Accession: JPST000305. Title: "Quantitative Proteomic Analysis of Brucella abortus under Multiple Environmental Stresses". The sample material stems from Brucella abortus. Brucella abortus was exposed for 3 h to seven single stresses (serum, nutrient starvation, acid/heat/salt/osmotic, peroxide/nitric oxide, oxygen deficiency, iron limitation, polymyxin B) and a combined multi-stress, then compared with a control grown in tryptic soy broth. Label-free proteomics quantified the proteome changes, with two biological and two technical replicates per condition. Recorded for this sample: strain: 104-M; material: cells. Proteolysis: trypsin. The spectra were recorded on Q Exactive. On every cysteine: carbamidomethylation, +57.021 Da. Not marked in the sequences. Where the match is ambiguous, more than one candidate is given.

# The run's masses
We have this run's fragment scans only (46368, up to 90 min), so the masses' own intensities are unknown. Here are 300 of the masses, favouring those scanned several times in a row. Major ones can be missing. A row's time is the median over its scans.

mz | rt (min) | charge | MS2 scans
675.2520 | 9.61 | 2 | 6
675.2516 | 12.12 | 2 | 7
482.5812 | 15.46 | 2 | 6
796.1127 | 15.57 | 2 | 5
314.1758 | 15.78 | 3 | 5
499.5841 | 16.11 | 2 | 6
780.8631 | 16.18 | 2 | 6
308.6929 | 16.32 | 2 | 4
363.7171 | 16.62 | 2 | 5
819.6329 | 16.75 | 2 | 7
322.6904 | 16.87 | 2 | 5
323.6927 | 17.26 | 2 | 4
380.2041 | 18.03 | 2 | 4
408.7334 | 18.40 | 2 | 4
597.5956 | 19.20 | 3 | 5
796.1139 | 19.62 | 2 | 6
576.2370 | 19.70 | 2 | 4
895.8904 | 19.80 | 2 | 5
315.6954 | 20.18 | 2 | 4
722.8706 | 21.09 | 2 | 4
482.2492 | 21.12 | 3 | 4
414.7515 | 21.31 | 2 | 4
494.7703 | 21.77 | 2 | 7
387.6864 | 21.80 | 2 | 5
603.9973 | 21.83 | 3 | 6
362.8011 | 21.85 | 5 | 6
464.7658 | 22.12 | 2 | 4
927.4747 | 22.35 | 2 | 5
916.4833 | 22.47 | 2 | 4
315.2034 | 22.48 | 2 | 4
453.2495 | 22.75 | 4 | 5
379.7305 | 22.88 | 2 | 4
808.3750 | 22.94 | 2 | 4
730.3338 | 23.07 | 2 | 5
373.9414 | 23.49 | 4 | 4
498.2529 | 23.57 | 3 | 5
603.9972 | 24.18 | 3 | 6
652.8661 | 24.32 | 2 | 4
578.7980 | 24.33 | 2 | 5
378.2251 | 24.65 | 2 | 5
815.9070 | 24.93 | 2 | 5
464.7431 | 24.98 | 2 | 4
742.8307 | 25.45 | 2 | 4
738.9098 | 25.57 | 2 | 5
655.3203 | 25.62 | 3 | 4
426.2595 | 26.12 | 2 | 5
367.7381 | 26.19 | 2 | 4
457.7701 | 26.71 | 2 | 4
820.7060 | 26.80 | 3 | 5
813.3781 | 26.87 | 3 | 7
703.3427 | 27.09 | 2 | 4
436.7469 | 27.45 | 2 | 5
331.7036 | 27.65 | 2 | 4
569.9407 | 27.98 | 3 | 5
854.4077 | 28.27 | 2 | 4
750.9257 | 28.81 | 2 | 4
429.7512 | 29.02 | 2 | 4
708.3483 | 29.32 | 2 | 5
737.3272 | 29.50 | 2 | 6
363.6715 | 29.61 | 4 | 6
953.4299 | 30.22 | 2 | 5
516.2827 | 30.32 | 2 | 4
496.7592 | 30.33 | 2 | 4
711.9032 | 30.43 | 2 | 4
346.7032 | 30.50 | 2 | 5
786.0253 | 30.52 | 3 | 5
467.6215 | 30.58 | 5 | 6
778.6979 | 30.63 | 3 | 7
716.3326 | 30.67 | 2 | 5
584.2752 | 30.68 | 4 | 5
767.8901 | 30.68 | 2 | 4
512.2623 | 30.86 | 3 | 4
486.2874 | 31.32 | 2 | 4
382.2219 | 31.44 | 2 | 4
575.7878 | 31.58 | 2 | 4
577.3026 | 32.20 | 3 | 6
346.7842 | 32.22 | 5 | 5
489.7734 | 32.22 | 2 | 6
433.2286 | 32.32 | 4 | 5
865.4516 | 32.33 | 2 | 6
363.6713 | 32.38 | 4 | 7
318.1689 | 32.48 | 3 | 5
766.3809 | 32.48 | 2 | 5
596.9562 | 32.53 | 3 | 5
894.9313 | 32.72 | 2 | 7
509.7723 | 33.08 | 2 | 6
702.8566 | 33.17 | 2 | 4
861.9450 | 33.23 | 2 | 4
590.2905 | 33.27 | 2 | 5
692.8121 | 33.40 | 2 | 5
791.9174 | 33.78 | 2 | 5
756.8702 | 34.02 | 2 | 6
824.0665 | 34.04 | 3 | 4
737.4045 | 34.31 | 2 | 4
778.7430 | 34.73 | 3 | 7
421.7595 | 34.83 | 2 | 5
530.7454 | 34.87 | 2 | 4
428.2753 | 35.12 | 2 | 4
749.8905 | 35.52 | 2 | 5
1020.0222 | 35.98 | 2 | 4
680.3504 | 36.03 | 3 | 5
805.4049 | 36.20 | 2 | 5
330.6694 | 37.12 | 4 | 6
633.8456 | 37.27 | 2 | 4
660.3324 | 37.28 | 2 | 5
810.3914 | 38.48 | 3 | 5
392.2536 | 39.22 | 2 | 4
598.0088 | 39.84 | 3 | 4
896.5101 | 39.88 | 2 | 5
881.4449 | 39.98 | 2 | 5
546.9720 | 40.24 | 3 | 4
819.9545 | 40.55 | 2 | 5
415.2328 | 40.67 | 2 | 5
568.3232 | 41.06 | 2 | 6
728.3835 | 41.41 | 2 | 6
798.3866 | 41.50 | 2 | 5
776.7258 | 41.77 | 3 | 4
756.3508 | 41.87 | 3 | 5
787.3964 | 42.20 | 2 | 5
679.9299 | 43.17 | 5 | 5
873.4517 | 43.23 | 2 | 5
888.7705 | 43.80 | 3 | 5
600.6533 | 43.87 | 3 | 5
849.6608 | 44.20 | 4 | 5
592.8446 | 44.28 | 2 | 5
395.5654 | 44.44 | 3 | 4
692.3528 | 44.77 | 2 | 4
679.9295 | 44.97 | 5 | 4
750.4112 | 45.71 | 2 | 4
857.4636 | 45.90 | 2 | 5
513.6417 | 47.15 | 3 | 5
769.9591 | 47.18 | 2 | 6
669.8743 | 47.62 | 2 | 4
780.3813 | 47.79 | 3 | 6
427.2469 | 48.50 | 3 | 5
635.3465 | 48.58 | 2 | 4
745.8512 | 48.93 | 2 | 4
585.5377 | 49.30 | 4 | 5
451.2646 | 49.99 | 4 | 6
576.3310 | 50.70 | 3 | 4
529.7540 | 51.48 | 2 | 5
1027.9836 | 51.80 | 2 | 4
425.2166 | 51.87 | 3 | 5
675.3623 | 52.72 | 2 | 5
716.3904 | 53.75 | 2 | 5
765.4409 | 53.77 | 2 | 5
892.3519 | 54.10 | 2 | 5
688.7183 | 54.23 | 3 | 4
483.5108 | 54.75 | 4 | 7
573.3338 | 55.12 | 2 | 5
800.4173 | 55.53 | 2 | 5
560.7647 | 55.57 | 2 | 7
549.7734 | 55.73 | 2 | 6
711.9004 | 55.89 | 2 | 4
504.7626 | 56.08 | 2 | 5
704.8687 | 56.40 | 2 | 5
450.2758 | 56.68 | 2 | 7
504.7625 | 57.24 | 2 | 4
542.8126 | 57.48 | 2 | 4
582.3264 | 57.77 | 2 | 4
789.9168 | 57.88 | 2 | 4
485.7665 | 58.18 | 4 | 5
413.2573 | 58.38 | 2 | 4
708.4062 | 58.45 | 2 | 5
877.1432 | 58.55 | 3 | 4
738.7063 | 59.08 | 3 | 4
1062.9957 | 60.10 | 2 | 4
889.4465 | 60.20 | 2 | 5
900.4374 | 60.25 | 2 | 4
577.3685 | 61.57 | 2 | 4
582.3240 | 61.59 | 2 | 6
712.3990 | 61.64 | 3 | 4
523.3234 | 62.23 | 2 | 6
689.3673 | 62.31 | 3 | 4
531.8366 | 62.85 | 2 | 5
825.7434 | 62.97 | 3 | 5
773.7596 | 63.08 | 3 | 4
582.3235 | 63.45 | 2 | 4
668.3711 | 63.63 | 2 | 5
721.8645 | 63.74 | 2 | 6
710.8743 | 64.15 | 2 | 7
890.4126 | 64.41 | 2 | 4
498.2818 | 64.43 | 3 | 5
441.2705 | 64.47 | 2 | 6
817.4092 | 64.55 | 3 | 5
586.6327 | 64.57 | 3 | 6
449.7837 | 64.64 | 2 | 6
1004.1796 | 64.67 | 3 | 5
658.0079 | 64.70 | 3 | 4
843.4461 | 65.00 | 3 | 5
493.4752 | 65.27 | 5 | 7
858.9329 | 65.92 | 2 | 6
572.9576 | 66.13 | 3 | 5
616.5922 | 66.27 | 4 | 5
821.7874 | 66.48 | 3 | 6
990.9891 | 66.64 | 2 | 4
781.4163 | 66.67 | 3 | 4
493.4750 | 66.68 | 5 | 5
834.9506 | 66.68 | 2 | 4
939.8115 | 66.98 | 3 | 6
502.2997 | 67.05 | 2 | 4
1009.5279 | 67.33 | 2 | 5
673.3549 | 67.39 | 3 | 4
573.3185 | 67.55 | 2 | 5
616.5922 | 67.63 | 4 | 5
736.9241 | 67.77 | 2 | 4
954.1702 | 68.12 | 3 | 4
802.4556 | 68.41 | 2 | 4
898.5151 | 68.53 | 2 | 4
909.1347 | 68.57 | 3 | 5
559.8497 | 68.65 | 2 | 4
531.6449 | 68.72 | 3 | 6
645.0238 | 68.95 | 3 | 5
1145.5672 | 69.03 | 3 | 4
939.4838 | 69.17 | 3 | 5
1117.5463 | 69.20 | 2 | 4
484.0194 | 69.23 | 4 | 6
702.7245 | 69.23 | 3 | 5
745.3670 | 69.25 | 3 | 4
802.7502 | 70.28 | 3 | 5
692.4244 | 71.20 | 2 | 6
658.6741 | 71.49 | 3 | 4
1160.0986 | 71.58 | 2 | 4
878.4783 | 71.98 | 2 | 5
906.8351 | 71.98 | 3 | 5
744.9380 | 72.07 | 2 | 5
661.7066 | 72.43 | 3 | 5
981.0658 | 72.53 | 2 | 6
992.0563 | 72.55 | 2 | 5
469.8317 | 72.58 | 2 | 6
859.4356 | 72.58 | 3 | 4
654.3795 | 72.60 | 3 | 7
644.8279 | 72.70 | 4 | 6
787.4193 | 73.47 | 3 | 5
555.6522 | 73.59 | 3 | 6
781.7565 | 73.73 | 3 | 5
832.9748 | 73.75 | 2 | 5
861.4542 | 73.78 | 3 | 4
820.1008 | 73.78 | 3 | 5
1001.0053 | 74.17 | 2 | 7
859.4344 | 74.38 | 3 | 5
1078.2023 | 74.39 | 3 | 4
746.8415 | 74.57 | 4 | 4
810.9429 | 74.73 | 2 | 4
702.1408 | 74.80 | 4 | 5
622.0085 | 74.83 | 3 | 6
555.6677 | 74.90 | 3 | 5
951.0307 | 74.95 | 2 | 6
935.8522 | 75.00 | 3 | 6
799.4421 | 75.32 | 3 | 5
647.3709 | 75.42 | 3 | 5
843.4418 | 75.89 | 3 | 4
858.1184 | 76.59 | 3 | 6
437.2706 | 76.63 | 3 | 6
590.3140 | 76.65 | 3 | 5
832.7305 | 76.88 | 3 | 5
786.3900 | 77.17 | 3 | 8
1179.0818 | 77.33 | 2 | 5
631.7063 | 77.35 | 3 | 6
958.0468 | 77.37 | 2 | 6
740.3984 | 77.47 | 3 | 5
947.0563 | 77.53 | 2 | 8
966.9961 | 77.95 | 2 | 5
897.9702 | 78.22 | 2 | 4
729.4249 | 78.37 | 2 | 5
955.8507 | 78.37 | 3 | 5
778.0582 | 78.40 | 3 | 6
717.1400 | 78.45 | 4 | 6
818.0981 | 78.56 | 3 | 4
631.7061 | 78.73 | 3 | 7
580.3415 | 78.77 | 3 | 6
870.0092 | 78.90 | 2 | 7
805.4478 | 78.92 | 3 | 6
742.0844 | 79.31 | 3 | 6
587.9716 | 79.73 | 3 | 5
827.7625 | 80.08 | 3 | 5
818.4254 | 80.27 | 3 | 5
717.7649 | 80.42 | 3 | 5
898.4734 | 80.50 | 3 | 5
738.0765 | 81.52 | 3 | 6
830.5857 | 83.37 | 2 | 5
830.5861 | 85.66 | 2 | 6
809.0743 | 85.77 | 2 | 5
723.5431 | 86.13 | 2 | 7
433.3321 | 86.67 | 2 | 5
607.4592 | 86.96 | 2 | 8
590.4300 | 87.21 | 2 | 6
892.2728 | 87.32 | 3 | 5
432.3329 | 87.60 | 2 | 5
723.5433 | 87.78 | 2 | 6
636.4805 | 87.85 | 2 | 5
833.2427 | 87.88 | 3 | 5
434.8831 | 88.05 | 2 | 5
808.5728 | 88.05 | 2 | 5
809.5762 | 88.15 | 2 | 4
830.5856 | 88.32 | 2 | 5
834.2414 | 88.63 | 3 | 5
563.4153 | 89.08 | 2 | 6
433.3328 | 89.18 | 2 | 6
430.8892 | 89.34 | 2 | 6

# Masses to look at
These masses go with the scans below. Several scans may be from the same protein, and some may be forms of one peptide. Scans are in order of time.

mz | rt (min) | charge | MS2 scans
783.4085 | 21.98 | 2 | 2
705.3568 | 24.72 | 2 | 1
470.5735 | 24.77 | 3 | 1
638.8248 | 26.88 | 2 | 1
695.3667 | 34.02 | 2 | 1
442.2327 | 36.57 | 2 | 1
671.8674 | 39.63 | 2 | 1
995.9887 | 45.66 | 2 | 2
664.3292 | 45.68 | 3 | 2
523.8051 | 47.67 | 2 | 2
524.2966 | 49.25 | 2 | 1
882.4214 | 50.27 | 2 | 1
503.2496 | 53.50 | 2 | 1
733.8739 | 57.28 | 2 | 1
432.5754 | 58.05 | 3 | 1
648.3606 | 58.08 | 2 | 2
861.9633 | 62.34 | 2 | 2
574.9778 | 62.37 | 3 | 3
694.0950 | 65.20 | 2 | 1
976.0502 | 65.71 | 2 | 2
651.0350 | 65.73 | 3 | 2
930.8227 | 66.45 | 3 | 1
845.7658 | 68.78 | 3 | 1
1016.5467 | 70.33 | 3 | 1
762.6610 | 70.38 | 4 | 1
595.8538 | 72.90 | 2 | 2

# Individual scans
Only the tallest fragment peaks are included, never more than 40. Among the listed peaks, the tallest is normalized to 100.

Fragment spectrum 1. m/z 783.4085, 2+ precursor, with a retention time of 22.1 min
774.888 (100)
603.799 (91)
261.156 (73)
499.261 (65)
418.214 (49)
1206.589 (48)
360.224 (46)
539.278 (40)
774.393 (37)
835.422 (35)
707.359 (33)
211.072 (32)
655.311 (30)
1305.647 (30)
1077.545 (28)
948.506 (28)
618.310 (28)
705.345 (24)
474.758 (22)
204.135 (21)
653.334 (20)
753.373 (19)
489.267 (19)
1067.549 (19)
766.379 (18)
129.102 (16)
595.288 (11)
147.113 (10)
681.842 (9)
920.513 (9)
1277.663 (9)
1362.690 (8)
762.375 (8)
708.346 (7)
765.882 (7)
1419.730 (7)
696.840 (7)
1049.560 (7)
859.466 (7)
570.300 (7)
What it could be:
- RLNDAHQIEEVGGK - very high
From: Ketol-acid reductoisomerase (NADP(+)) (ilvC, Q57CC7)
Explained peaks: {"y1-18": 129.102, "y1": 147.113, "y2": 204.135, "y3": 261.156, "y4": 360.224, "b7^2": 418.214, "b8^2": 474.758, "y5": 489.267, "b4": 499.261, "b9^2": 539.278, "b5": 570.300, "b10-17^2": 595.288, "b10^2": 603.799, "y6": 618.310, "b11^2": 653.334, "b12^2": 681.842, "y13-17^2": 696.840, "y13^2": 705.345, "b6": 707.359, "precursor-18^2": 774.393, "precursor-17^2": 774.888, "b7": 835.422, "y8": 859.466, "a8": 920.513, "b8": 948.506, "y10": 1067.549, "b9": 1077.545, "b10": 1206.589, "a11": 1277.663, "b11": 1305.647, "b12": 1362.690}

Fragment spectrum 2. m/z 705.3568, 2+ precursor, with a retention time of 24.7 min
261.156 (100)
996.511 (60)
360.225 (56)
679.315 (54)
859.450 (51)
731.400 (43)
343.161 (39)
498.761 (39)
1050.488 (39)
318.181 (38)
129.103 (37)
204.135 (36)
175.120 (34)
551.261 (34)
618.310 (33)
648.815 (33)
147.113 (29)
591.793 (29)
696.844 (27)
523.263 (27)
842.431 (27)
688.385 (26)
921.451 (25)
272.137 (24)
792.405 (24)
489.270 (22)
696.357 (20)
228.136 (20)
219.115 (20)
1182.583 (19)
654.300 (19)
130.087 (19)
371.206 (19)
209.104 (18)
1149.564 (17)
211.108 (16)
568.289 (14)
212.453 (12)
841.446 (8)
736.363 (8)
Against scan 1, this peptide measures about 156.10 Da lighter. Recurring here: scan 1's y1, y2, y3, y4, y5, y6 and y8. Moved by the same mass: that scan's b4 to 343.161 (b3 here), b6 to 551.261 (b5 here), b7 to 679.315 (b6 here), b8 to 792.405 (b7 here), b9 to 921.451 (b8 here).
What it could be:
- LNDAHQIEEVGGK - very high
From: Ketol-acid reductoisomerase (NADP(+)) (ilvC, Q57CC7)
Explained peaks: {"y1-18": 129.103, "y1-17": 130.087, "y1": 147.113, "y2": 204.135, "AH internal": 209.104, "b2-17": 211.108, "b2": 228.136, "y3": 261.156, "b3": 343.161, "y4": 360.225, "y5": 489.270, "y9^2": 498.761, "a5": 523.263, "b5": 551.261, "y11^2": 591.793, "y6": 618.310, "y12^2": 648.815, "b6": 679.315, "precursor-18^2": 696.357, "precursor-17^2": 696.844, "y7": 731.400, "b7": 792.405, "y8-18": 841.446, "y8-17": 842.431, "y8": 859.450, "b8": 921.451, "y9": 996.511, "b9": 1050.488, "b10": 1149.564, "y11": 1182.583}

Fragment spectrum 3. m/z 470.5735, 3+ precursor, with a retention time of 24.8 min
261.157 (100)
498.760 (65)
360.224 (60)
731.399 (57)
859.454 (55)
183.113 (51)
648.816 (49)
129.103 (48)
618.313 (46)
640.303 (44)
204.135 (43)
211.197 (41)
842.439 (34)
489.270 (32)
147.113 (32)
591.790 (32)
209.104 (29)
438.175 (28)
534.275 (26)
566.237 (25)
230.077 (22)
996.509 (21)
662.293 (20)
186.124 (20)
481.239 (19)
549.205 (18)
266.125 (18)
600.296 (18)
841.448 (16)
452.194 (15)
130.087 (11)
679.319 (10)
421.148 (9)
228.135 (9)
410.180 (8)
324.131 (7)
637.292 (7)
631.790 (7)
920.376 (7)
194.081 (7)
The same neutral mass as scan 2, at another charge and at about the same time. Shared peaks include that scan's y5, y6, y7, y8, y9, y9^2, y11^2 and y12^2.
What it could be:
- LNDAHQIEEVGGK - very high
From: Ketol-acid reductoisomerase (NADP(+)) (ilvC, Q57CC7)
Explained peaks: {"y1-18": 129.103, "y1-17": 130.087, "y1": 147.113, "y2-18": 186.124, "y2": 204.135, "AH internal": 209.104, "b2": 228.135, "ND internal": 230.077, "y3": 261.157, "HQ internal": 266.125, "DAH internal": 324.131, "y4": 360.224, "NDAH internal": 438.175, "DAHQ internal": 452.194, "y5": 489.270, "y9^2": 498.760, "y10^2": 534.275, "y11^2": 591.790, "y6-18": 600.296, "y6": 618.313, "y12-17^2": 640.303, "y12^2": 648.816, "b6-17": 662.293, "b6": 679.319, "y7": 731.399, "y8-18": 841.448, "y8-17": 842.439, "y8": 859.454, "y9": 996.509}

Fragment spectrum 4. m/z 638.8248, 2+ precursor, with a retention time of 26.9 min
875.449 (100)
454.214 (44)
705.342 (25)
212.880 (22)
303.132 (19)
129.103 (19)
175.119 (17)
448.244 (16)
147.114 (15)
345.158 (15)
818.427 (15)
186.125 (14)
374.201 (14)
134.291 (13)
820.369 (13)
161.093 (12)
What it could be:
- TSNVGIDAATAEK - very high
From: DUF2267 domain-containing protein (BruAb1_0584, Q57EH2)
Explained peaks: {"y1-18": 129.103, "y1": 147.114, "a2": 161.093, "b3": 303.132, "y4": 448.244, "y7": 705.342, "y8": 818.427, "y9": 875.449}

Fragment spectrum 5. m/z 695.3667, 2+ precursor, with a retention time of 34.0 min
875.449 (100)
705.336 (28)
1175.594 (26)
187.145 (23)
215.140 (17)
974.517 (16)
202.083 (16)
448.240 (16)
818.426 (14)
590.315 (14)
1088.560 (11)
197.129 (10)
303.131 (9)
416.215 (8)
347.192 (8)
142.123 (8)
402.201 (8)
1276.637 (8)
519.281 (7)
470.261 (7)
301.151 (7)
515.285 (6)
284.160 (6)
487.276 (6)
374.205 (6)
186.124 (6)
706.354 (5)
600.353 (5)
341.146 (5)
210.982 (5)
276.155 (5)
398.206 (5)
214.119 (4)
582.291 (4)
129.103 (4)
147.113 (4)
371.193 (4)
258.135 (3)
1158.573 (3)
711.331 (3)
Relative to scan 4, this peptide measures about 113.08 Da heavier. The peaks in common include scan 4's y1, y4, y7, y8 and y9. Moved by the same mass: that scan's b3 to 416.215 (b4 here).
What it could be:
- ITSNVGIDAATAEK - very high
From: DUF2267 domain-containing protein (BruAb1_0584, Q57EH2)
Explained peaks: {"y1-18": 129.103, "y1": 147.113, "NV-28 internal": 186.124, "a2": 187.145, "b2-18": 197.129, "SN internal": 202.083, "NV internal": 214.119, "b2": 215.140, "y2": 276.155, "b3-18": 284.160, "SNV internal": 301.151, "TSN internal": 303.131, "y3": 347.192, "IDAA internal": 371.193, "b4-18": 398.206, "TSNV internal": 402.201, "b4": 416.215, "y4": 448.240, "b5": 515.285, "y5": 519.281, "y6": 590.315, "y7": 705.336, "y8": 818.426, "y9": 875.449, "y10": 974.517, "y11": 1088.560, "y12-17": 1158.573, "y12": 1175.594, "y13": 1276.637}

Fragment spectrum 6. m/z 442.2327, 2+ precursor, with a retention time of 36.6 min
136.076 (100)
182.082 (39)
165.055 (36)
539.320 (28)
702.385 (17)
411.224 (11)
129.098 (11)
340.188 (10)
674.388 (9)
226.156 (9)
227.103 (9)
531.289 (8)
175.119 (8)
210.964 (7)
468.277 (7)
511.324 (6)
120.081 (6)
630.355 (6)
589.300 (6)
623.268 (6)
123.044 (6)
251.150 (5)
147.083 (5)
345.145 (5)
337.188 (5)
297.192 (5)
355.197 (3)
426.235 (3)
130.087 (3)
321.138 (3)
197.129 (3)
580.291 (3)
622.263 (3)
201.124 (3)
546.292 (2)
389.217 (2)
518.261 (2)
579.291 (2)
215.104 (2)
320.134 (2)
What it could be:
- KPEIAYY - high
From: NADH-ubiquinone oxidoreductase 39 kd subunit (BAB2_1002, Q2YJP7)
Explained peaks: {"imm(Y)": 136.076, "y1": 182.082, "b2": 226.156, "PE internal": 227.103, "b3-18": 337.188, "PEI internal": 340.188, "y2": 345.145, "b3": 355.197, "PEIA internal": 411.224, "b4": 468.277, "a5": 511.324, "b5": 539.320, "a6": 674.388, "b6": 702.385}

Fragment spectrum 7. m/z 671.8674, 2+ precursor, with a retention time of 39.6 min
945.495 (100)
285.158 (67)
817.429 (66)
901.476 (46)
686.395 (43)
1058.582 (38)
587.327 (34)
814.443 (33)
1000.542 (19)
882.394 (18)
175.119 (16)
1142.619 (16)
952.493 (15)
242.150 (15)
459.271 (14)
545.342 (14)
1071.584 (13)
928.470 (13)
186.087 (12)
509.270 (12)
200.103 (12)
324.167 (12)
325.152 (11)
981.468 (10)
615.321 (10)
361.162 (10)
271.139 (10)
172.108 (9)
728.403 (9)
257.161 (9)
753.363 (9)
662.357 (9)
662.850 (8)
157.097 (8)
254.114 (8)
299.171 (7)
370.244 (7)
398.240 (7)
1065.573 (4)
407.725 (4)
What it could be:
- VGQIQMVQANVR - very high
From: NADH-ubiquinone oxidoreductase 39 kd subunit (BAB2_1002, Q2YJP7)
Explained peaks: {"b2": 157.097, "QA-28 internal": 172.108, "y1": 175.119, "GQ internal": 186.087, "QA internal": 200.103, "QI internal": 242.150, "a3": 257.161, "b3": 285.158, "GQI internal": 299.171, "a4": 370.244, "b4": 398.240, "y4": 459.271, "b5-17": 509.270, "y5": 587.327, "y6": 686.395, "y7": 817.429, "y8-17": 928.470, "y8": 945.495, "y9": 1058.582}

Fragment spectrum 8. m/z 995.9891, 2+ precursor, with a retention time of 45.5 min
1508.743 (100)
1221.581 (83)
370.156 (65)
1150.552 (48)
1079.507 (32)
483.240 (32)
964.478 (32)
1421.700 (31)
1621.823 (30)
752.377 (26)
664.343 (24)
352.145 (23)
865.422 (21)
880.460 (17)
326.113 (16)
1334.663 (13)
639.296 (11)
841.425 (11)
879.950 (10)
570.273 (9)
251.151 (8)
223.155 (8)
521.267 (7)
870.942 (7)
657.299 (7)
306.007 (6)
What it could be:
- MTHLSSLAADVNSPSAYAR - very high
From: NADH-ubiquinone oxidoreductase 39 kd subunit (BAB2_1002, Q2YJP7)
Explained peaks: {"HL-28 internal": 223.155, "HL internal": 251.151, "b3-18": 352.145, "b3": 370.156, "b4": 483.240, "b5": 570.273, "b6-18": 639.296, "b6": 657.299, "y6": 664.343, "b7-18": 752.377, "b8": 841.425, "y8": 865.422, "y17-18^2": 870.942, "y17^2": 879.950, "y9": 964.478, "y10": 1079.507, "y11": 1150.552, "y12": 1221.581, "y13": 1334.663, "y14": 1421.700, "y15": 1508.743, "y16": 1621.823}

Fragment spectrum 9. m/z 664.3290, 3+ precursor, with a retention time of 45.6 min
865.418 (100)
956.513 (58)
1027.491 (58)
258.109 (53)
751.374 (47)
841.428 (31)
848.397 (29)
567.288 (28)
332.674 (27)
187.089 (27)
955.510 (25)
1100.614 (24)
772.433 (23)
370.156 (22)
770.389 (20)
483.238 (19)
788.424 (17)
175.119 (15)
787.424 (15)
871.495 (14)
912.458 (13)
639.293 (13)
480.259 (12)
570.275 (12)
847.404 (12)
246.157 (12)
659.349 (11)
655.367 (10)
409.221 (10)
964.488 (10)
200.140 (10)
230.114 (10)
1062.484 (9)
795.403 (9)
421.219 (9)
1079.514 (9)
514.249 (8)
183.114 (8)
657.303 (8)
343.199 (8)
Same neutral mass as scan 8, at another charge and at about the same time. The peaks in common include that scan's b3, b4, b5, b6, b8, y8, y9 and y10.
What it could be:
- MTHLSSLAADVNSPSAYAR - very high
From: NADH-ubiquinone oxidoreductase 39 kd subunit (BAB2_1002, Q2YJP7)
Explained peaks: {"y1": 175.119, "y2": 246.157, "AAD internal": 258.109, "y6^2": 332.674, "SLAA internal": 343.199, "b3": 370.156, "y3": 409.221, "b8^2": 421.219, "y4": 480.259, "b4": 483.238, "b10^2": 514.249, "y5": 567.288, "b5": 570.275, "b6-18": 639.293, "b6": 657.303, "y7": 751.374, "b7": 770.389, "b8": 841.428, "y8-18": 847.404, "y8-17": 848.397, "y8": 865.418, "b9": 912.458, "y9": 964.488, "b10": 1027.491, "y10-17": 1062.484, "y10": 1079.514}

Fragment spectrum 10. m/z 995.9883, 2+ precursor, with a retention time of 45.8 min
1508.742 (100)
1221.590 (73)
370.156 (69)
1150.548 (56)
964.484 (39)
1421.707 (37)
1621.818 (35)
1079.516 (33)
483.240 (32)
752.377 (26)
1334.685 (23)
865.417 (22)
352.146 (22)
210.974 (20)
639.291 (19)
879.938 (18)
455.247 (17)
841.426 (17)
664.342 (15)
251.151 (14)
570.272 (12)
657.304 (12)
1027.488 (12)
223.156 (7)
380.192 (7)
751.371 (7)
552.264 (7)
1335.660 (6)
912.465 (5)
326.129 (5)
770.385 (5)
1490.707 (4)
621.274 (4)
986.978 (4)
Same precursor as scan 8 and at about the same time. Shared peaks include scan 8's y10, y11, y12, y13, y14, y15, y16 and y17^2.
What it could be:
- MTHLSSLAADVNSPSAYAR - very high
From: NADH-ubiquinone oxidoreductase 39 kd subunit (BAB2_1002, Q2YJP7)
Explained peaks: {"HL-28 internal": 223.156, "HL internal": 251.151, "b3-18": 352.146, "b3": 370.156, "a4": 455.247, "b4": 483.240, "b5-18": 552.264, "b5": 570.272, "b6-18": 639.291, "b6": 657.304, "y6": 664.342, "y7": 751.371, "b7-18": 752.377, "b7": 770.385, "b8": 841.426, "y8": 865.417, "y17^2": 879.938, "b9": 912.465, "y9": 964.484, "precursor-18^2": 986.978, "b10": 1027.488, "y10": 1079.516, "y11": 1150.548, "y12": 1221.590, "y13": 1334.685, "y14": 1421.707, "y15-18": 1490.707, "y15": 1508.742, "y16": 1621.818}

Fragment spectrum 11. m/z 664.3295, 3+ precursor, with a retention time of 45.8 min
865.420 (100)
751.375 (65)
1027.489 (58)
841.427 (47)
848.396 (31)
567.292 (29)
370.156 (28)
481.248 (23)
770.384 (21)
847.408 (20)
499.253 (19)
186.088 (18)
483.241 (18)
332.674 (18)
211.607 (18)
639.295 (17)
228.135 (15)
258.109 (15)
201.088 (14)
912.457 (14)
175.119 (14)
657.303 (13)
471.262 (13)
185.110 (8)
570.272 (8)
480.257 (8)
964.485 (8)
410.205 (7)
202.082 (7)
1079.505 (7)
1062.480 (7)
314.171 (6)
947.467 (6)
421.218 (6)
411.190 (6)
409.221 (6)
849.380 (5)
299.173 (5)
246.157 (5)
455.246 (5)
The same precursor as scan 9 and at about the same time. Shared peaks include scan 9's y3, y4, y5, y6^2, y7, y8, y9 and y10.
What it could be:
- MTHLSSLAADVNSPSAYAR - very high
From: NADH-ubiquinone oxidoreductase 39 kd subunit (BAB2_1002, Q2YJP7)
Explained peaks: {"y1": 175.119, "NS internal": 202.082, "y2": 246.157, "AAD internal": 258.109, "y6^2": 332.674, "b3": 370.156, "y3": 409.221, "b8^2": 421.218, "a4": 455.246, "y4": 480.257, "b4": 483.241, "y5": 567.292, "b5": 570.272, "b6-18": 639.295, "b6": 657.303, "y7": 751.375, "b7": 770.384, "b8": 841.427, "y8-18": 847.408, "y8-17": 848.396, "y8": 865.420, "b9": 912.457, "y9-17": 947.467, "y9": 964.485, "b10": 1027.489, "y10-17": 1062.480, "y10": 1079.505}

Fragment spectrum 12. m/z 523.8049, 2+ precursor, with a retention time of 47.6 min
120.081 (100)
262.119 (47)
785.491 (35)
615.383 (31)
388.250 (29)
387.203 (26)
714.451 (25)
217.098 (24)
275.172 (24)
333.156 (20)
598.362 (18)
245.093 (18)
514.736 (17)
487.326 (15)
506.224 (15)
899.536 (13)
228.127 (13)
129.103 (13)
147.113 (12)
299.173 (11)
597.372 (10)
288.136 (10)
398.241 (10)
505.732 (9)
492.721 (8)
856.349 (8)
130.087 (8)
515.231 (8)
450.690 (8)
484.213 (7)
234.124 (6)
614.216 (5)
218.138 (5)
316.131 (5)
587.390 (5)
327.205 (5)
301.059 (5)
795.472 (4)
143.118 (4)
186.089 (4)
What it could be:
- FNAVQVLGAK - very high
From: NADH-ubiquinone oxidoreductase 39 kd subunit (BAB2_1002, Q2YJP7)
Explained peaks: {"imm(F)": 120.081, "y1-18": 129.103, "y1-17": 130.087, "y1": 147.113, "NA internal": 186.089, "a2": 234.124, "b2-17": 245.093, "b2": 262.119, "y3": 275.172, "AVQ internal": 299.173, "b3-17": 316.131, "VQV internal": 327.205, "b3": 333.156, "AVQV internal": 398.241, "y5": 487.326, "y6-17": 598.362, "y6": 615.383, "y7": 714.451, "y8": 785.491, "y9": 899.536}

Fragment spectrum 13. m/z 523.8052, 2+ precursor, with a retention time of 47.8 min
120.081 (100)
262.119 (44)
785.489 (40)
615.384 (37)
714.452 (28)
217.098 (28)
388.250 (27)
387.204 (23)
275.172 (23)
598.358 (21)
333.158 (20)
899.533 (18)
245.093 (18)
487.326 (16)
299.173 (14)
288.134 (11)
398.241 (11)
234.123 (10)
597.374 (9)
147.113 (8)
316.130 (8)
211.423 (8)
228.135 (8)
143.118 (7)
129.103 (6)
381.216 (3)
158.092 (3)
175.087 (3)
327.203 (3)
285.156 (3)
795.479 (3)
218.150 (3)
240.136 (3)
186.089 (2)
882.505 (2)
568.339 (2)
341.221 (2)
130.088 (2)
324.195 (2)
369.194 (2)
The same precursor as scan 12 and at about the same time. The peaks in common include scan 12's b3, y1, y3, y5, y6, y7, y8 and y9.
What it could be:
- FNAVQVLGAK - very high
From: NADH-ubiquinone oxidoreductase 39 kd subunit (BAB2_1002, Q2YJP7)
Explained peaks: {"imm(F)": 120.081, "y1-18": 129.103, "y1-17": 130.088, "y1": 147.113, "NA-28 internal": 158.092, "NA internal": 186.089, "y2": 218.150, "VQ internal": 228.135, "a2": 234.123, "b2-17": 245.093, "b2": 262.119, "y3": 275.172, "NAV internal": 285.156, "AVQ internal": 299.173, "b3-17": 316.130, "VQV internal": 327.203, "b3": 333.158, "QVL internal": 341.221, "AVQV internal": 398.241, "y5": 487.326, "y6-17": 598.358, "y6": 615.384, "y7": 714.452, "y8": 785.489, "y9-17": 882.505, "y9": 899.533}

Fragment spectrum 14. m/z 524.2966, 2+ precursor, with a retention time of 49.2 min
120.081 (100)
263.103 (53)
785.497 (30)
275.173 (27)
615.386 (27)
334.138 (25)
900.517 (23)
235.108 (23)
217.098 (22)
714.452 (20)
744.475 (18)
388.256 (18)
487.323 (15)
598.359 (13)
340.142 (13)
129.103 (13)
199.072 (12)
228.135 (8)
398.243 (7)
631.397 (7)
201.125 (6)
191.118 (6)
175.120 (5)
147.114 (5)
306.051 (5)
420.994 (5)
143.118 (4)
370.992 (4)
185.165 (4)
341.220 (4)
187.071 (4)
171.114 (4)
Relative to scan 13, this peptide measures about 0.98 Da heavier. Recurring here: scan 13's y1, y3, y5, y6, y7 and y8. Shifted by that mass: that scan's b2 to 263.103, b3 to 334.138, y9 to 900.517.
What it could be:
- FN[+0.9840]AVQVLGAK - very high
From: NADH-ubiquinone oxidoreductase 39 kd subunit (BAB2_1002, Q2YJP7)
Explained peaks: {"imm(F)": 120.081, "y1-18": 129.103, "AV-28 internal": 143.118, "y1": 147.114, "AV internal": 171.114, "N[+0.9840]A internal": 187.071, "y2-17": 201.125, "VQ internal": 228.135, "a2": 235.108, "b2": 263.103, "y3": 275.173, "b3": 334.138, "QVL internal": 341.220, "y4": 388.256, "AVQV internal": 398.243, "y5": 487.323, "y6-17": 598.359, "y6": 615.386, "y7": 714.452, "y8": 785.497, "y9": 900.517}

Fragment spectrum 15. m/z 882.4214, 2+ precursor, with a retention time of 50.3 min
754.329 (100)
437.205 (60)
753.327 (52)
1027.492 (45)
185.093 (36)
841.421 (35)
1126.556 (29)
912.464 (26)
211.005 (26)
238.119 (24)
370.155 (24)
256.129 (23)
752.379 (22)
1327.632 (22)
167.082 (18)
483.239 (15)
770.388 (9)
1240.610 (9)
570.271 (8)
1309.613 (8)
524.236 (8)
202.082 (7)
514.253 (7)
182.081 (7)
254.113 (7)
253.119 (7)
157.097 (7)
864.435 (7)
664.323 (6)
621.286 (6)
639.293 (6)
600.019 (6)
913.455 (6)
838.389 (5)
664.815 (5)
Relative to scan 10, the neutral mass is about 227.13 Da lighter. The peaks in common include that scan's b3, b4, b5, b7, b8, b9 and b10. Moved by the same mass: that scan's y6 to 437.205 (y4 here), y7 to 524.236 (y5 here).
What it could be:
- MTHLSSLAADVNSPSAY - very high
From: NADH-ubiquinone oxidoreductase 39 kd subunit (BAB2_1002, Q2YJP7)
Explained peaks: {"SP-28 internal": 157.097, "SP-18 internal": 167.082, "y1": 182.081, "SP internal": 185.093, "NS internal": 202.082, "PSA-18 internal": 238.119, "y2": 253.119, "PSA internal": 256.129, "b3": 370.155, "y4": 437.205, "b4": 483.239, "b10^2": 514.253, "y5": 524.236, "b5": 570.271, "b6-18": 639.293, "b13^2": 664.323, "b7-18": 752.379, "b7": 770.388, "b8": 841.421, "b9": 912.464, "b10": 1027.492, "b11": 1126.556, "b12": 1240.610, "b13-18": 1309.613, "b13": 1327.632}

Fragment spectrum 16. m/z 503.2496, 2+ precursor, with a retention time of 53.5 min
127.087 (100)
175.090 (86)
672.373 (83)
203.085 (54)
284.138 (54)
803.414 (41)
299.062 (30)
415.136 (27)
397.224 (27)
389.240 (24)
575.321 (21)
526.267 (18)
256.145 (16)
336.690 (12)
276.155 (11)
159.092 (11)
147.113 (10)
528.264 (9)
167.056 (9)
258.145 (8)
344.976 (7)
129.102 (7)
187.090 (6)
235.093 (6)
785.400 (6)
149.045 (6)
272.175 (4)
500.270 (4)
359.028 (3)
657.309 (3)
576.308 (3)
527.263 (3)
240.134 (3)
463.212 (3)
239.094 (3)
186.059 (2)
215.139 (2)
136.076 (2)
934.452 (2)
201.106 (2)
What it could be:
- AMMPWIEK - very high
From: Ketol-acid reductoisomerase (NADP(+)) (ilvC, Q57CC7)
Explained peaks: {"y1-18": 129.102, "y1": 147.113, "imm(W)": 159.092, "a2": 175.090, "b2": 203.085, "PW-28 internal": 256.145, "y2-18": 258.145, "y2": 276.155, "PW internal": 284.138, "y5^2": 336.690, "y3": 389.240, "PWI internal": 397.224, "PWIE internal": 526.267, "MPWI internal": 528.264, "y4": 575.321, "y5": 672.373, "y6-18": 785.400, "y6": 803.414, "y7": 934.452}

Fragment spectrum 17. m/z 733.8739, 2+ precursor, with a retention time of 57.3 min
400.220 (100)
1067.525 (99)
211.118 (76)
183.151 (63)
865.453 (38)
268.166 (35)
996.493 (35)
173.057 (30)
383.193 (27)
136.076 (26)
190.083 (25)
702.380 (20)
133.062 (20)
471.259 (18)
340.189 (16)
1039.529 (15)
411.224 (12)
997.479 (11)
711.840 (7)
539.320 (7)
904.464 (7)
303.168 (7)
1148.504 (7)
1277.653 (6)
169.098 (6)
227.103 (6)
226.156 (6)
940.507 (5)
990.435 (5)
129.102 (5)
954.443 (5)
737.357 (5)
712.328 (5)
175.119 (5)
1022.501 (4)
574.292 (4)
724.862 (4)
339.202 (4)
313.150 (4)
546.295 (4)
Against scan 6, this peptide measures about 583.28 Da heavier. The peaks in common include scan 6's b2, b5 and b6.
What it could be:
- KPEIAYYMAPLGN - very high
From: NADH-ubiquinone oxidoreductase 39 kd subunit (BAB2_1002, Q2YJP7)
Explained peaks: {"y1": 133.062, "imm(Y)": 136.076, "AP internal": 169.098, "y2-17": 173.057, "y2": 190.083, "b2": 226.156, "PE internal": 227.103, "PLG internal": 268.166, "y3": 303.168, "APLG internal": 339.202, "PEI internal": 340.189, "y4-17": 383.193, "y4": 400.220, "PEIA internal": 411.224, "y5": 471.259, "b5": 539.320, "PEIAY internal": 574.292, "b6": 702.380, "precursor-18^2": 724.862, "PEIAYY internal": 737.357, "b7": 865.453, "b8": 996.493, "a9": 1039.529, "b9": 1067.525, "b11": 1277.653}

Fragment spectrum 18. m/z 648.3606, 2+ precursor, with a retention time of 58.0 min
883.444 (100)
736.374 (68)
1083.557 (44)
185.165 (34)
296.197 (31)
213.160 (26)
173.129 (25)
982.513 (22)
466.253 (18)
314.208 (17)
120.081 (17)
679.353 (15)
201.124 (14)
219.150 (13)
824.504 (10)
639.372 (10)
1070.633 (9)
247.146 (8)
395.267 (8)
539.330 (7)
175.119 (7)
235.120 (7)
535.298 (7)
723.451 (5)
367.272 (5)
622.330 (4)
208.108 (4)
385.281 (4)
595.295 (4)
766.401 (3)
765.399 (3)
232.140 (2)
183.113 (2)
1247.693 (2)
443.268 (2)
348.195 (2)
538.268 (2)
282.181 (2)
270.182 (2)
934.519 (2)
What it could be:
- LVTVFGGSGFVGR - very high
From: NADH-ubiquinone oxidoreductase 39 kd subunit (BAB2_1002, Q2YJP7)
Explained peaks: {"imm(F)": 120.081, "VT-28 internal": 173.129, "y1": 175.119, "VT-18 internal": 183.113, "a2": 185.165, "VT internal": 201.124, "b2": 213.160, "VF-28 internal": 219.150, "y2": 232.140, "VF internal": 247.146, "b3-18": 296.197, "b3": 314.208, "b4-18": 395.267, "y5": 535.298, "y6": 622.330, "y7": 679.353, "y8": 736.374, "y9": 883.444, "y10": 982.513, "y11": 1083.557}
Probable second peptide in the scan: QPFVTAIPLGPR (2+), giving y5 539.330, y7 723.451, y8 824.504, y10 1070.633

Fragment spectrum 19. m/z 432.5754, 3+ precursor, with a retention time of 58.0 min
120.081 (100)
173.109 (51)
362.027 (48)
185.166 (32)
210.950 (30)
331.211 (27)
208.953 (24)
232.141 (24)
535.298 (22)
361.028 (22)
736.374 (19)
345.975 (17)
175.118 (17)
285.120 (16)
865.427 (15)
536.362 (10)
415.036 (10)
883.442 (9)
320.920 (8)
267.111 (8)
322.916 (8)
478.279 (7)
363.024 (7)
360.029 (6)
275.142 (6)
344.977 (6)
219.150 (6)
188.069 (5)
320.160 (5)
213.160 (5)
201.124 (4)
Same neutral mass as scan 18, in a different charge state and at about the same time. Shared peaks include that scan's b2, y1, y2, y5, y8 and y9.
What it could be:
- LVTVFGGSGFVGR - very high
From: NADH-ubiquinone oxidoreductase 39 kd subunit (BAB2_1002, Q2YJP7)
Explained peaks: {"imm(F)": 120.081, "y1": 175.118, "a2": 185.166, "VT internal": 201.124, "b2": 213.160, "y2": 232.141, "y3": 331.211, "y4": 478.279, "y5": 535.298, "y8": 736.374, "y9-18": 865.427, "y9": 883.442}

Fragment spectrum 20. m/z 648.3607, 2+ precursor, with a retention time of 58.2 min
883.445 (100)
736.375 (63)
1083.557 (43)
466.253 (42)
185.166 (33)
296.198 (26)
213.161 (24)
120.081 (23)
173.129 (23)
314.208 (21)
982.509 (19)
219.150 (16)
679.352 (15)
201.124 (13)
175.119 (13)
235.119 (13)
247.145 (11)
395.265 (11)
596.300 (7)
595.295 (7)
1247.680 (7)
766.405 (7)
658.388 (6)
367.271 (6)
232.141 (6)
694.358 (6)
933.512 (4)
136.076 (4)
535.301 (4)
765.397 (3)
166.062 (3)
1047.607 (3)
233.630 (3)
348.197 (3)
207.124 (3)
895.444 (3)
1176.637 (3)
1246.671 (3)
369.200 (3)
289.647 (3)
Same precursor as scan 18 and at about the same time. Recurring here: scan 18's y1, y2, y5, y7, y8, y9, y10 and y11.
What it could be:
- LVTVFGGSGFVGR - very high
From: NADH-ubiquinone oxidoreductase 39 kd subunit (BAB2_1002, Q2YJP7)
Explained peaks: {"imm(F)": 120.081, "VT-28 internal": 173.129, "y1": 175.119, "a2": 185.166, "VT internal": 201.124, "b2": 213.161, "y2": 232.141, "b3-18": 296.198, "b3": 314.208, "b4-18": 395.265, "y5": 535.301, "y7": 679.352, "y8": 736.375, "y9": 883.445, "y10": 982.509, "y11": 1083.557}
Probable second peptide in the scan: VFLPHPEILEAVEPGHR (3+), giving b2 247.145, y3 369.200, y4 466.253, y5 595.295, y7 765.397

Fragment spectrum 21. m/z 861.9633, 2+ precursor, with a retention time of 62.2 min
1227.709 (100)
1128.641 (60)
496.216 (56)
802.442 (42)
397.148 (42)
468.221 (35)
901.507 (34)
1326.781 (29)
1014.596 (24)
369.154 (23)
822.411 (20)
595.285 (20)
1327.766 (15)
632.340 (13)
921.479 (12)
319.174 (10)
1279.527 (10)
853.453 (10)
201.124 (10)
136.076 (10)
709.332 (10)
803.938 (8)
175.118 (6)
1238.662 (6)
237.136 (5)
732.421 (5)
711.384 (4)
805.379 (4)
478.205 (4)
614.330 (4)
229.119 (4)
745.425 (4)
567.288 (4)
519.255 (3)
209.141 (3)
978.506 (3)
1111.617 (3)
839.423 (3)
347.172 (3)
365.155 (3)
What it could be:
- GSDHVVNLVGILAESGR - very high
From: NADH-ubiquinone oxidoreductase 39 kd subunit (BAB2_1002, Q2YJP7)
Explained peaks: {"y1": 175.118, "HV-28 internal": 209.141, "HV internal": 237.136, "y3": 319.174, "a4": 369.154, "b4": 397.148, "a5": 468.221, "b5-18": 478.205, "b5": 496.216, "y5": 519.255, "a6": 567.288, "b6": 595.285, "y6-18": 614.330, "y6": 632.340, "b7": 709.332, "y14^2": 732.421, "y7": 745.425, "y8": 802.442, "b8-17": 805.379, "b8": 822.411, "precursor-17^2": 853.453, "y9": 901.507, "b9": 921.479, "b10": 978.506, "y10": 1014.596, "y11-17": 1111.617, "y11": 1128.641, "y12": 1227.709, "y13": 1326.781}

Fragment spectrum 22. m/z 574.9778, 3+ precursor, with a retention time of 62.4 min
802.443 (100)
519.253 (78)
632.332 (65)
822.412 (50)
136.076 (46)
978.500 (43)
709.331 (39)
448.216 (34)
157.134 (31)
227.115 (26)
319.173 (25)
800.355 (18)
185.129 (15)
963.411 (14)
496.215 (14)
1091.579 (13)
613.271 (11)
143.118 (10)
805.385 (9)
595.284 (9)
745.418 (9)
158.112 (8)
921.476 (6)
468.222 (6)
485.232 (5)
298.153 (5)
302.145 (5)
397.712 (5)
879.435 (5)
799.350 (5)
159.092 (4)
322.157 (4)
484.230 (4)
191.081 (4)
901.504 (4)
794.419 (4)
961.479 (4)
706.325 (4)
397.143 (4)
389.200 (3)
Same neutral mass as scan 21, at another charge and at about the same time. Shared peaks include scan 21's b9, b10, y3, y5, y6, y7, y8 and y9.
What it could be:
- GSDHVVNLVGILAESGR - very high
From: NADH-ubiquinone oxidoreductase 39 kd subunit (BAB2_1002, Q2YJP7)
Explained peaks: {"y3-17": 302.145, "y3": 319.173, "b4": 397.143, "y4": 448.216, "a5": 468.222, "b5": 496.215, "y5": 519.253, "b6": 595.284, "y6": 632.332, "b7": 709.331, "y7": 745.418, "a8": 794.419, "y8": 802.443, "b8-17": 805.385, "b8": 822.412, "y9": 901.504, "b9": 921.476, "b10-17": 961.479, "b10": 978.500, "b11": 1091.579}
Probable second peptide in the scan: ALYWEWAHA (2+), giving b2 185.129, y2 227.115, y3 298.153, y4 484.230, y5 613.271, y6 799.350

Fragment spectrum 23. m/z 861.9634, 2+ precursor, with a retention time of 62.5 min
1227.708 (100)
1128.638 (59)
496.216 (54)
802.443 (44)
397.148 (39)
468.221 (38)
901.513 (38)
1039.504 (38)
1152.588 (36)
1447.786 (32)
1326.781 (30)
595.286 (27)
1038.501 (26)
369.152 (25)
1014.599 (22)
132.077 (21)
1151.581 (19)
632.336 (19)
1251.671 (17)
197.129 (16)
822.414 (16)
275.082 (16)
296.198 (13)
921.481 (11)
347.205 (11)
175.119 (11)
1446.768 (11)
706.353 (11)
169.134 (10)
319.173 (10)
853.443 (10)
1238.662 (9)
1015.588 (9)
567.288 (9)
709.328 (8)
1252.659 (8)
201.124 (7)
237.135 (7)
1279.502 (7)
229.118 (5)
The same precursor as scan 21 and at about the same time. The peaks in common include scan 21's y3, y6, y8, y9, y10, y11, y12 and y13.
What it could be:
- GSDHVVNLVGILAESGR - very high
From: NADH-ubiquinone oxidoreductase 39 kd subunit (BAB2_1002, Q2YJP7)
Explained peaks: {"y1": 175.119, "HV internal": 237.135, "y3": 319.173, "a4": 369.152, "b4": 397.148, "a5": 468.221, "b5": 496.216, "a6": 567.288, "b6": 595.286, "y6": 632.336, "b7": 709.328, "y8": 802.443, "b8": 822.414, "precursor-17^2": 853.443, "y9": 901.513, "b9": 921.481, "y10": 1014.599, "y11": 1128.638, "y12": 1227.708, "y13": 1326.781}
Probable second peptide in the scan: NCPVVIGFQPFDTAR (2+), giving b2 275.082, y3 347.205, y6 706.353, y9 1038.501, y10 1151.581, y13 1446.768

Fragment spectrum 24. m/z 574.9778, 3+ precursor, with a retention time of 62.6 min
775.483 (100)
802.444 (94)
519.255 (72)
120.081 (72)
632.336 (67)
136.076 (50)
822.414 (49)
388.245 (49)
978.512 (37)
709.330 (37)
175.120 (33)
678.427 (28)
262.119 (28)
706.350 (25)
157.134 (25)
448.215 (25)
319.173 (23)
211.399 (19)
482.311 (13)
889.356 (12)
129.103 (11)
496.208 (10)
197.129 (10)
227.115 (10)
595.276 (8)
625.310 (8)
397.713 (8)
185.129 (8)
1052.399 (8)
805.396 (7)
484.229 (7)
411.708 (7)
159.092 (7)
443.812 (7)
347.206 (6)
Same precursor as scan 22 and at about the same time. The peaks in common include scan 22's b7, b8, b10, y3, y4, y5, y6 and y8.
What it could be:
- GSDHVVNLVGILAESGR - very high
From: NADH-ubiquinone oxidoreductase 39 kd subunit (BAB2_1002, Q2YJP7)
Explained peaks: {"LA-28 internal": 157.134, "y1": 175.120, "LA internal": 185.129, "y3": 319.173, "b8^2": 411.708, "y4": 448.215, "b5": 496.208, "y5": 519.255, "b6": 595.276, "y6": 632.336, "b7": 709.330, "y8": 802.444, "b8-17": 805.396, "b8": 822.414, "b10": 978.512}

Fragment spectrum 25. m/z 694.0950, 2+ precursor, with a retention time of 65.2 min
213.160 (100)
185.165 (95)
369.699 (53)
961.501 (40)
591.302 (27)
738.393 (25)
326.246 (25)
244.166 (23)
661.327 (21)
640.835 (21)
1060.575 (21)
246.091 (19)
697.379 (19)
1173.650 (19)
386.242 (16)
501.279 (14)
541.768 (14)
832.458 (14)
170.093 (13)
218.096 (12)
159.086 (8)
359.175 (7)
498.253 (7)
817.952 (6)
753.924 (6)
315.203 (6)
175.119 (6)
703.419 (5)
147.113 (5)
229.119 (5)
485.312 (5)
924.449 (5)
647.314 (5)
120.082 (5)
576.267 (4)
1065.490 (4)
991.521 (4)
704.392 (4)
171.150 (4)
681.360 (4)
What it could be: no confident match

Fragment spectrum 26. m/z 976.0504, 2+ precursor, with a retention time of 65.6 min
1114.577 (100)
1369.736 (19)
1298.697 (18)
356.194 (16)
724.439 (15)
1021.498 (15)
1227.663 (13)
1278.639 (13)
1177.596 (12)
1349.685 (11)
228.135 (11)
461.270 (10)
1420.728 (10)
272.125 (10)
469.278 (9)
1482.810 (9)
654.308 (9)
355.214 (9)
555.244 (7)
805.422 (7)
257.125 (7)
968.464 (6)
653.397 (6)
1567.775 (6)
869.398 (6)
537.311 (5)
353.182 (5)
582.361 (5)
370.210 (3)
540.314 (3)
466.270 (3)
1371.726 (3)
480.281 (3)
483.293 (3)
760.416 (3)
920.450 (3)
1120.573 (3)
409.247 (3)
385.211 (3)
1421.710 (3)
What it could be:
- VQQLLAAIPGAEEAVSQVK - very high
From: DUF2267 domain-containing protein (BruAb1_0584, Q57EH2)
Explained peaks: {"b2": 228.135, "QQ internal": 257.125, "b3": 356.194, "QQL internal": 370.210, "y4": 461.270, "b4": 469.278, "QQLL internal": 483.293, "PGAEEA internal": 555.244, "b5": 582.361, "b6": 653.397, "b7": 724.439, "y7": 760.416, "y11": 1114.577, "y12": 1227.663, "y13": 1298.697, "y14": 1369.736, "y15": 1482.810}
Probable second peptide in the scan: GDVLFAATGVTDGNMLSGVK (2+), giving b3 272.125, b4 385.211, y8 805.422, y9 920.450, y10 1021.498, y11 1120.573, y12 1177.596, y13 1278.639, y14 1349.685, y16 1567.775

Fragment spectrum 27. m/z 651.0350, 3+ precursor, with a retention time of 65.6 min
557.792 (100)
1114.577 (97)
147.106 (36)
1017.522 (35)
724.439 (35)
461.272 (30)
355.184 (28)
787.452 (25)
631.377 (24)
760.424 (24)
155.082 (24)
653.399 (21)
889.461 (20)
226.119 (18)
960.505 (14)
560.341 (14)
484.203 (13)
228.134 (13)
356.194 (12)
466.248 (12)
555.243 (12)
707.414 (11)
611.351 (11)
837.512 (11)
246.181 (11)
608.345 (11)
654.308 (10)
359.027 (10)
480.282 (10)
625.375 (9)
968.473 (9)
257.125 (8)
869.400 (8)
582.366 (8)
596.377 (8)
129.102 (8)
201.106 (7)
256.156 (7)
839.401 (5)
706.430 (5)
Same neutral mass as scan 26, in a different charge state and at about the same time. Shared peaks include scan 26's b2, b3, b5, b6, b7, y4, y7 and y11.
What it could be:
- VQQLLAAIPGAEEAVSQVK - very high
From: DUF2267 domain-containing protein (BruAb1_0584, Q57EH2)
Explained peaks: {"y1-18": 129.102, "PG internal": 155.082, "PGA internal": 226.119, "b2": 228.134, "y2": 246.181, "QQ internal": 257.125, "b3": 356.194, "y4": 461.272, "PGAEE internal": 484.203, "PGAEEA internal": 555.243, "y11^2": 557.792, "y5": 560.341, "b5": 582.366, "y6": 631.377, "b6": 653.399, "b7-18": 706.430, "b7-17": 707.414, "b7": 724.439, "y7": 760.424, "b8": 837.512, "y8": 889.461, "y9": 960.505, "y10": 1017.522, "y11": 1114.577}

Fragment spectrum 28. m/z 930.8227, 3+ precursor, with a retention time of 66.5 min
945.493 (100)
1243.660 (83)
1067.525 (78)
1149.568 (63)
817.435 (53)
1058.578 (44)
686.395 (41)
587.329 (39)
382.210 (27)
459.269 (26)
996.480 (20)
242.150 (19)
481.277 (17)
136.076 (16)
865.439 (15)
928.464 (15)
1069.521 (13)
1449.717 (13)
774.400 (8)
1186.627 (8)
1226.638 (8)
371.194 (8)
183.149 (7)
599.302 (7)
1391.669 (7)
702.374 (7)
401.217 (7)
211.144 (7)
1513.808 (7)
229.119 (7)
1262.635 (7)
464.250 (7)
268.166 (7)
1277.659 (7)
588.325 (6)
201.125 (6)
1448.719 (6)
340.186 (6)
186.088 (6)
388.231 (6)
Relative to scan 17, the neutral mass is about 1323.71 Da heavier. Recurring here: that scan's b6, b7, b8, b9 and b11. Moved by the same mass: scan 17's y2 to 1513.808 (y14 here).
What it could be:
- KPEIAYYMAPLGNVGQIQMVQANVR - very high
From: NADH-ubiquinone oxidoreductase 39 kd subunit (BAB2_1002, Q2YJP7)
Explained peaks: {"imm(Y)": 136.076, "PL-28 internal": 183.149, "GQ internal": 186.088, "PL internal": 211.144, "QI internal": 242.150, "PLG internal": 268.166, "PEI internal": 340.186, "PLGN internal": 382.210, "y3": 388.231, "y4": 459.269, "PLGNV internal": 481.277, "y5": 587.329, "y6": 686.395, "b6": 702.374, "b14^2": 774.400, "y7": 817.435, "b7": 865.439, "y8-17": 928.464, "y8": 945.493, "b8": 996.480, "y9": 1058.578, "b9": 1067.525, "y10": 1186.627, "y11-17": 1226.638, "y11": 1243.660, "b11": 1277.659, "b13": 1448.719, "y14": 1513.808}

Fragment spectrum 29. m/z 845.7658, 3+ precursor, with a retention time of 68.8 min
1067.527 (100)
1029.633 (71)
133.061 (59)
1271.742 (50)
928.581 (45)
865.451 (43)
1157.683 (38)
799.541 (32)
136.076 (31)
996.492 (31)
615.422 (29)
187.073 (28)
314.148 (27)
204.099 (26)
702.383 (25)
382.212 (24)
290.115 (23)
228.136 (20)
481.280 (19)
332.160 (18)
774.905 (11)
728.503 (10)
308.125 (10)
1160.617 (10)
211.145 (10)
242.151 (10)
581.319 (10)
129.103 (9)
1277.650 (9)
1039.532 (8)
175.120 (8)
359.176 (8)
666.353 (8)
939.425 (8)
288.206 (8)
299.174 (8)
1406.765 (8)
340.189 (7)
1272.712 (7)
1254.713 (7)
Compared with scan 28, the neutral mass is about 255.17 Da lighter. Shared peaks include that scan's b6, b7, b8 and b9. Shifted by that mass: scan 28's y3 to 133.061 (y1 here), y4 to 204.099 (y2 here), y5 to 332.160 (y3 here).
What it could be:
- KPEIAYYMAPLGNVGQIQMVQAN - high
From: NADH-ubiquinone oxidoreductase 39 kd subunit (BAB2_1002, Q2YJP7)
Explained peaks: {"y1": 133.061, "imm(Y)": 136.076, "y2-17": 187.073, "y2": 204.099, "PL internal": 211.145, "VQ internal": 228.136, "QI internal": 242.151, "GQI internal": 299.174, "y3-18": 314.148, "y3": 332.160, "PEI internal": 340.189, "QMV internal": 359.176, "PLGN internal": 382.212, "PLGNV internal": 481.280, "b6": 702.383, "b7": 865.451, "b8": 996.492, "a9": 1039.532, "b9": 1067.527}

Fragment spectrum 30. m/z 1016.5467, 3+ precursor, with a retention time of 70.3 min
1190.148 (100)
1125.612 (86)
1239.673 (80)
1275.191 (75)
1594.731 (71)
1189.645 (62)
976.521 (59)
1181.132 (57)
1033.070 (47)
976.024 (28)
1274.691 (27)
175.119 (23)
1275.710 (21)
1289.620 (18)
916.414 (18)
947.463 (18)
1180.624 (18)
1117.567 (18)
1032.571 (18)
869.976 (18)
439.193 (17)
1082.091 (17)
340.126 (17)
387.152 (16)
What it could be:
- AEGEIAVQSVLPDTVVLRPSIIFGHEDR - high
From: NADH-ubiquinone oxidoreductase 39 kd subunit (BAB2_1002, Q2YJP7)
Explained peaks: {"y1": 175.119, "b4": 387.152, "y15^2": 869.976, "y17^2": 976.024, "y17^2 13C": 976.521, "y18^2": 1032.571, "y19^2": 1082.091, "y20^2": 1125.612, "y21-18^2": 1180.624, "y21-17^2": 1181.132, "y21^2": 1189.645, "y21^2 13C": 1190.148, "y23^2": 1274.691, "y23^2 13C": 1275.191}

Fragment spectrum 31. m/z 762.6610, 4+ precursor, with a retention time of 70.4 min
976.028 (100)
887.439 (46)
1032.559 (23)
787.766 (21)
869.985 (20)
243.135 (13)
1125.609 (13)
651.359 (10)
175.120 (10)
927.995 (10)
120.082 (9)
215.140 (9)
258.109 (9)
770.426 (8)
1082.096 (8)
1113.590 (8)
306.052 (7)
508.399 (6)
The same neutral mass as scan 30, at another charge and at about the same time. Recurring here: that scan's y1, y15^2, y17^2, y18^2, y19^2 and y20^2.
What it could be:
- AEGEIAVQSVLPDTVVLRPSIIFGHEDR - high
From: NADH-ubiquinone oxidoreductase 39 kd subunit (BAB2_1002, Q2YJP7)
Explained peaks: {"imm(F)": 120.082, "y1": 175.120, "EI-28 internal": 215.140, "EI internal": 243.135, "b3": 258.109, "y15^2": 869.985, "y17^2": 976.028, "y18^2": 1032.559, "y19^2": 1082.096, "y20^2": 1125.609}

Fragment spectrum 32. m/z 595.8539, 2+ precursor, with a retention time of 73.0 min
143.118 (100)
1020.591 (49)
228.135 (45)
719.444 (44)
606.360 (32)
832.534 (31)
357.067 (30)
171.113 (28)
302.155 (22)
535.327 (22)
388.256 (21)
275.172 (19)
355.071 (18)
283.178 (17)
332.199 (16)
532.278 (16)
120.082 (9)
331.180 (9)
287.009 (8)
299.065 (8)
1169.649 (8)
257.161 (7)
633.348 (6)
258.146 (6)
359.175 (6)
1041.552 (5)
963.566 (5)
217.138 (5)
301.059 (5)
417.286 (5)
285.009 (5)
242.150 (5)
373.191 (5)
What it could be:
- AVGMILAFLQK - very high
From: DUF2267 domain-containing protein (BruAb1_0584, Q57EH2)
Explained peaks: {"imm(F)": 120.082, "a2": 143.118, "b2": 171.113, "b3": 228.135, "LQ internal": 242.150, "y2-18": 257.161, "y2-17": 258.146, "y2": 275.172, "GMI internal": 302.155, "a4": 331.180, "LAF internal": 332.199, "b4": 359.175, "y3": 388.256, "y4": 535.327, "y5": 606.360, "y6": 719.444, "y7": 832.534, "y8": 963.566, "y9": 1020.591}

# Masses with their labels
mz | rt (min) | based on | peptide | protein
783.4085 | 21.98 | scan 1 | RLNDAHQIEEVGGK | ilvC
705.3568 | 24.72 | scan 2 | LNDAHQIEEVGGK | ilvC
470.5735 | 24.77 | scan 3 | LNDAHQIEEVGGK | ilvC
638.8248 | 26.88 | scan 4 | TSNVGIDAATAEK | DUF2267 domain-containing protein (Q57EH2)
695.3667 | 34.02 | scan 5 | ITSNVGIDAATAEK | DUF2267 domain-containing protein (Q57EH2)
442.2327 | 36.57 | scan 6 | KPEIAYY | NADH-ubiquinone oxidoreductase 39 kd subunit (Q2YJP7)
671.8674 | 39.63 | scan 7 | VGQIQMVQANVR | NADH-ubiquinone oxidoreductase 39 kd subunit (Q2YJP7)
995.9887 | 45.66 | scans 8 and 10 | MTHLSSLAADVNSPSAYAR | NADH-ubiquinone oxidoreductase 39 kd subunit (Q2YJP7)
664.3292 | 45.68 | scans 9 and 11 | MTHLSSLAADVNSPSAYAR | NADH-ubiquinone oxidoreductase 39 kd subunit (Q2YJP7)
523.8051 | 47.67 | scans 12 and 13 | FNAVQVLGAK | NADH-ubiquinone oxidoreductase 39 kd subunit (Q2YJP7)
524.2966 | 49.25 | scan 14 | FN[+0.9840]AVQVLGAK | NADH-ubiquinone oxidoreductase 39 kd subunit (Q2YJP7)
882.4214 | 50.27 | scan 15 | MTHLSSLAADVNSPSAY | NADH-ubiquinone oxidoreductase 39 kd subunit (Q2YJP7)
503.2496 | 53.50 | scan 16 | AMMPWIEK | ilvC
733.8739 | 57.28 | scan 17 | KPEIAYYMAPLGN | NADH-ubiquinone oxidoreductase 39 kd subunit (Q2YJP7)
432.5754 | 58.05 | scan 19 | LVTVFGGSGFVGR | NADH-ubiquinone oxidoreductase 39 kd subunit (Q2YJP7)
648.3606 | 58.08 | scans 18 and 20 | LVTVFGGSGFVGR | NADH-ubiquinone oxidoreductase 39 kd subunit (Q2YJP7)
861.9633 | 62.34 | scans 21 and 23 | GSDHVVNLVGILAESGR | NADH-ubiquinone oxidoreductase 39 kd subunit (Q2YJP7)
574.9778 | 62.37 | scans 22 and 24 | GSDHVVNLVGILAESGR | NADH-ubiquinone oxidoreductase 39 kd subunit (Q2YJP7)
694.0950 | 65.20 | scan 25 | unknown | -
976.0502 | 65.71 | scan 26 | VQQLLAAIPGAEEAVSQVK | DUF2267 domain-containing protein (Q57EH2)
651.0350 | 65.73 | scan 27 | VQQLLAAIPGAEEAVSQVK | DUF2267 domain-containing protein (Q57EH2)
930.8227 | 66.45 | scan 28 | KPEIAYYMAPLGNVGQIQMVQANVR | NADH-ubiquinone oxidoreductase 39 kd subunit (Q2YJP7)
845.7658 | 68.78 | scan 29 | KPEIAYYMAPLGNVGQIQMVQAN | NADH-ubiquinone oxidoreductase 39 kd subunit (Q2YJP7)
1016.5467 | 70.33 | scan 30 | AEGEIAVQSVLPDTVVLRPSIIFGHEDR | NADH-ubiquinone oxidoreductase 39 kd subunit (Q2YJP7)
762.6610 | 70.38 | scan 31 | AEGEIAVQSVLPDTVVLRPSIIFGHEDR | NADH-ubiquinone oxidoreductase 39 kd subunit (Q2YJP7)
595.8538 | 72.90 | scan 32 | AVGMILAFLQK | DUF2267 domain-containing protein (Q57EH2)

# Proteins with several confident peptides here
- Scans 1, 2, 3 and 16: 3 peptides of Ketol-acid reductoisomerase (NADP(+)) (ilvC, Q57CC7). These scans cover residues 307-320 and 323-330 of its 339 residues.
- Scans 4, 5, 26, 27 and 32: 4 peptides of DUF2267 domain-containing protein (BruAb1_0584, Q57EH2). These scans cover residues 8-32 and 39-57 of its 120 residues.
- Scans 6, 7, 8, 9, 10, 11, 12, 13, 14, 15, 17, 18, 19, 20, 21, 22, 23, 24, 28, 29, 30 and 31: 11 peptides of NADH-ubiquinone oxidoreductase 39 kd subunit (BAB2_1002, Q2YJP7). These scans cover residues 14-26, 45-69, 80-96, 99-108, 121-139 and 142-169 of its 328 residues.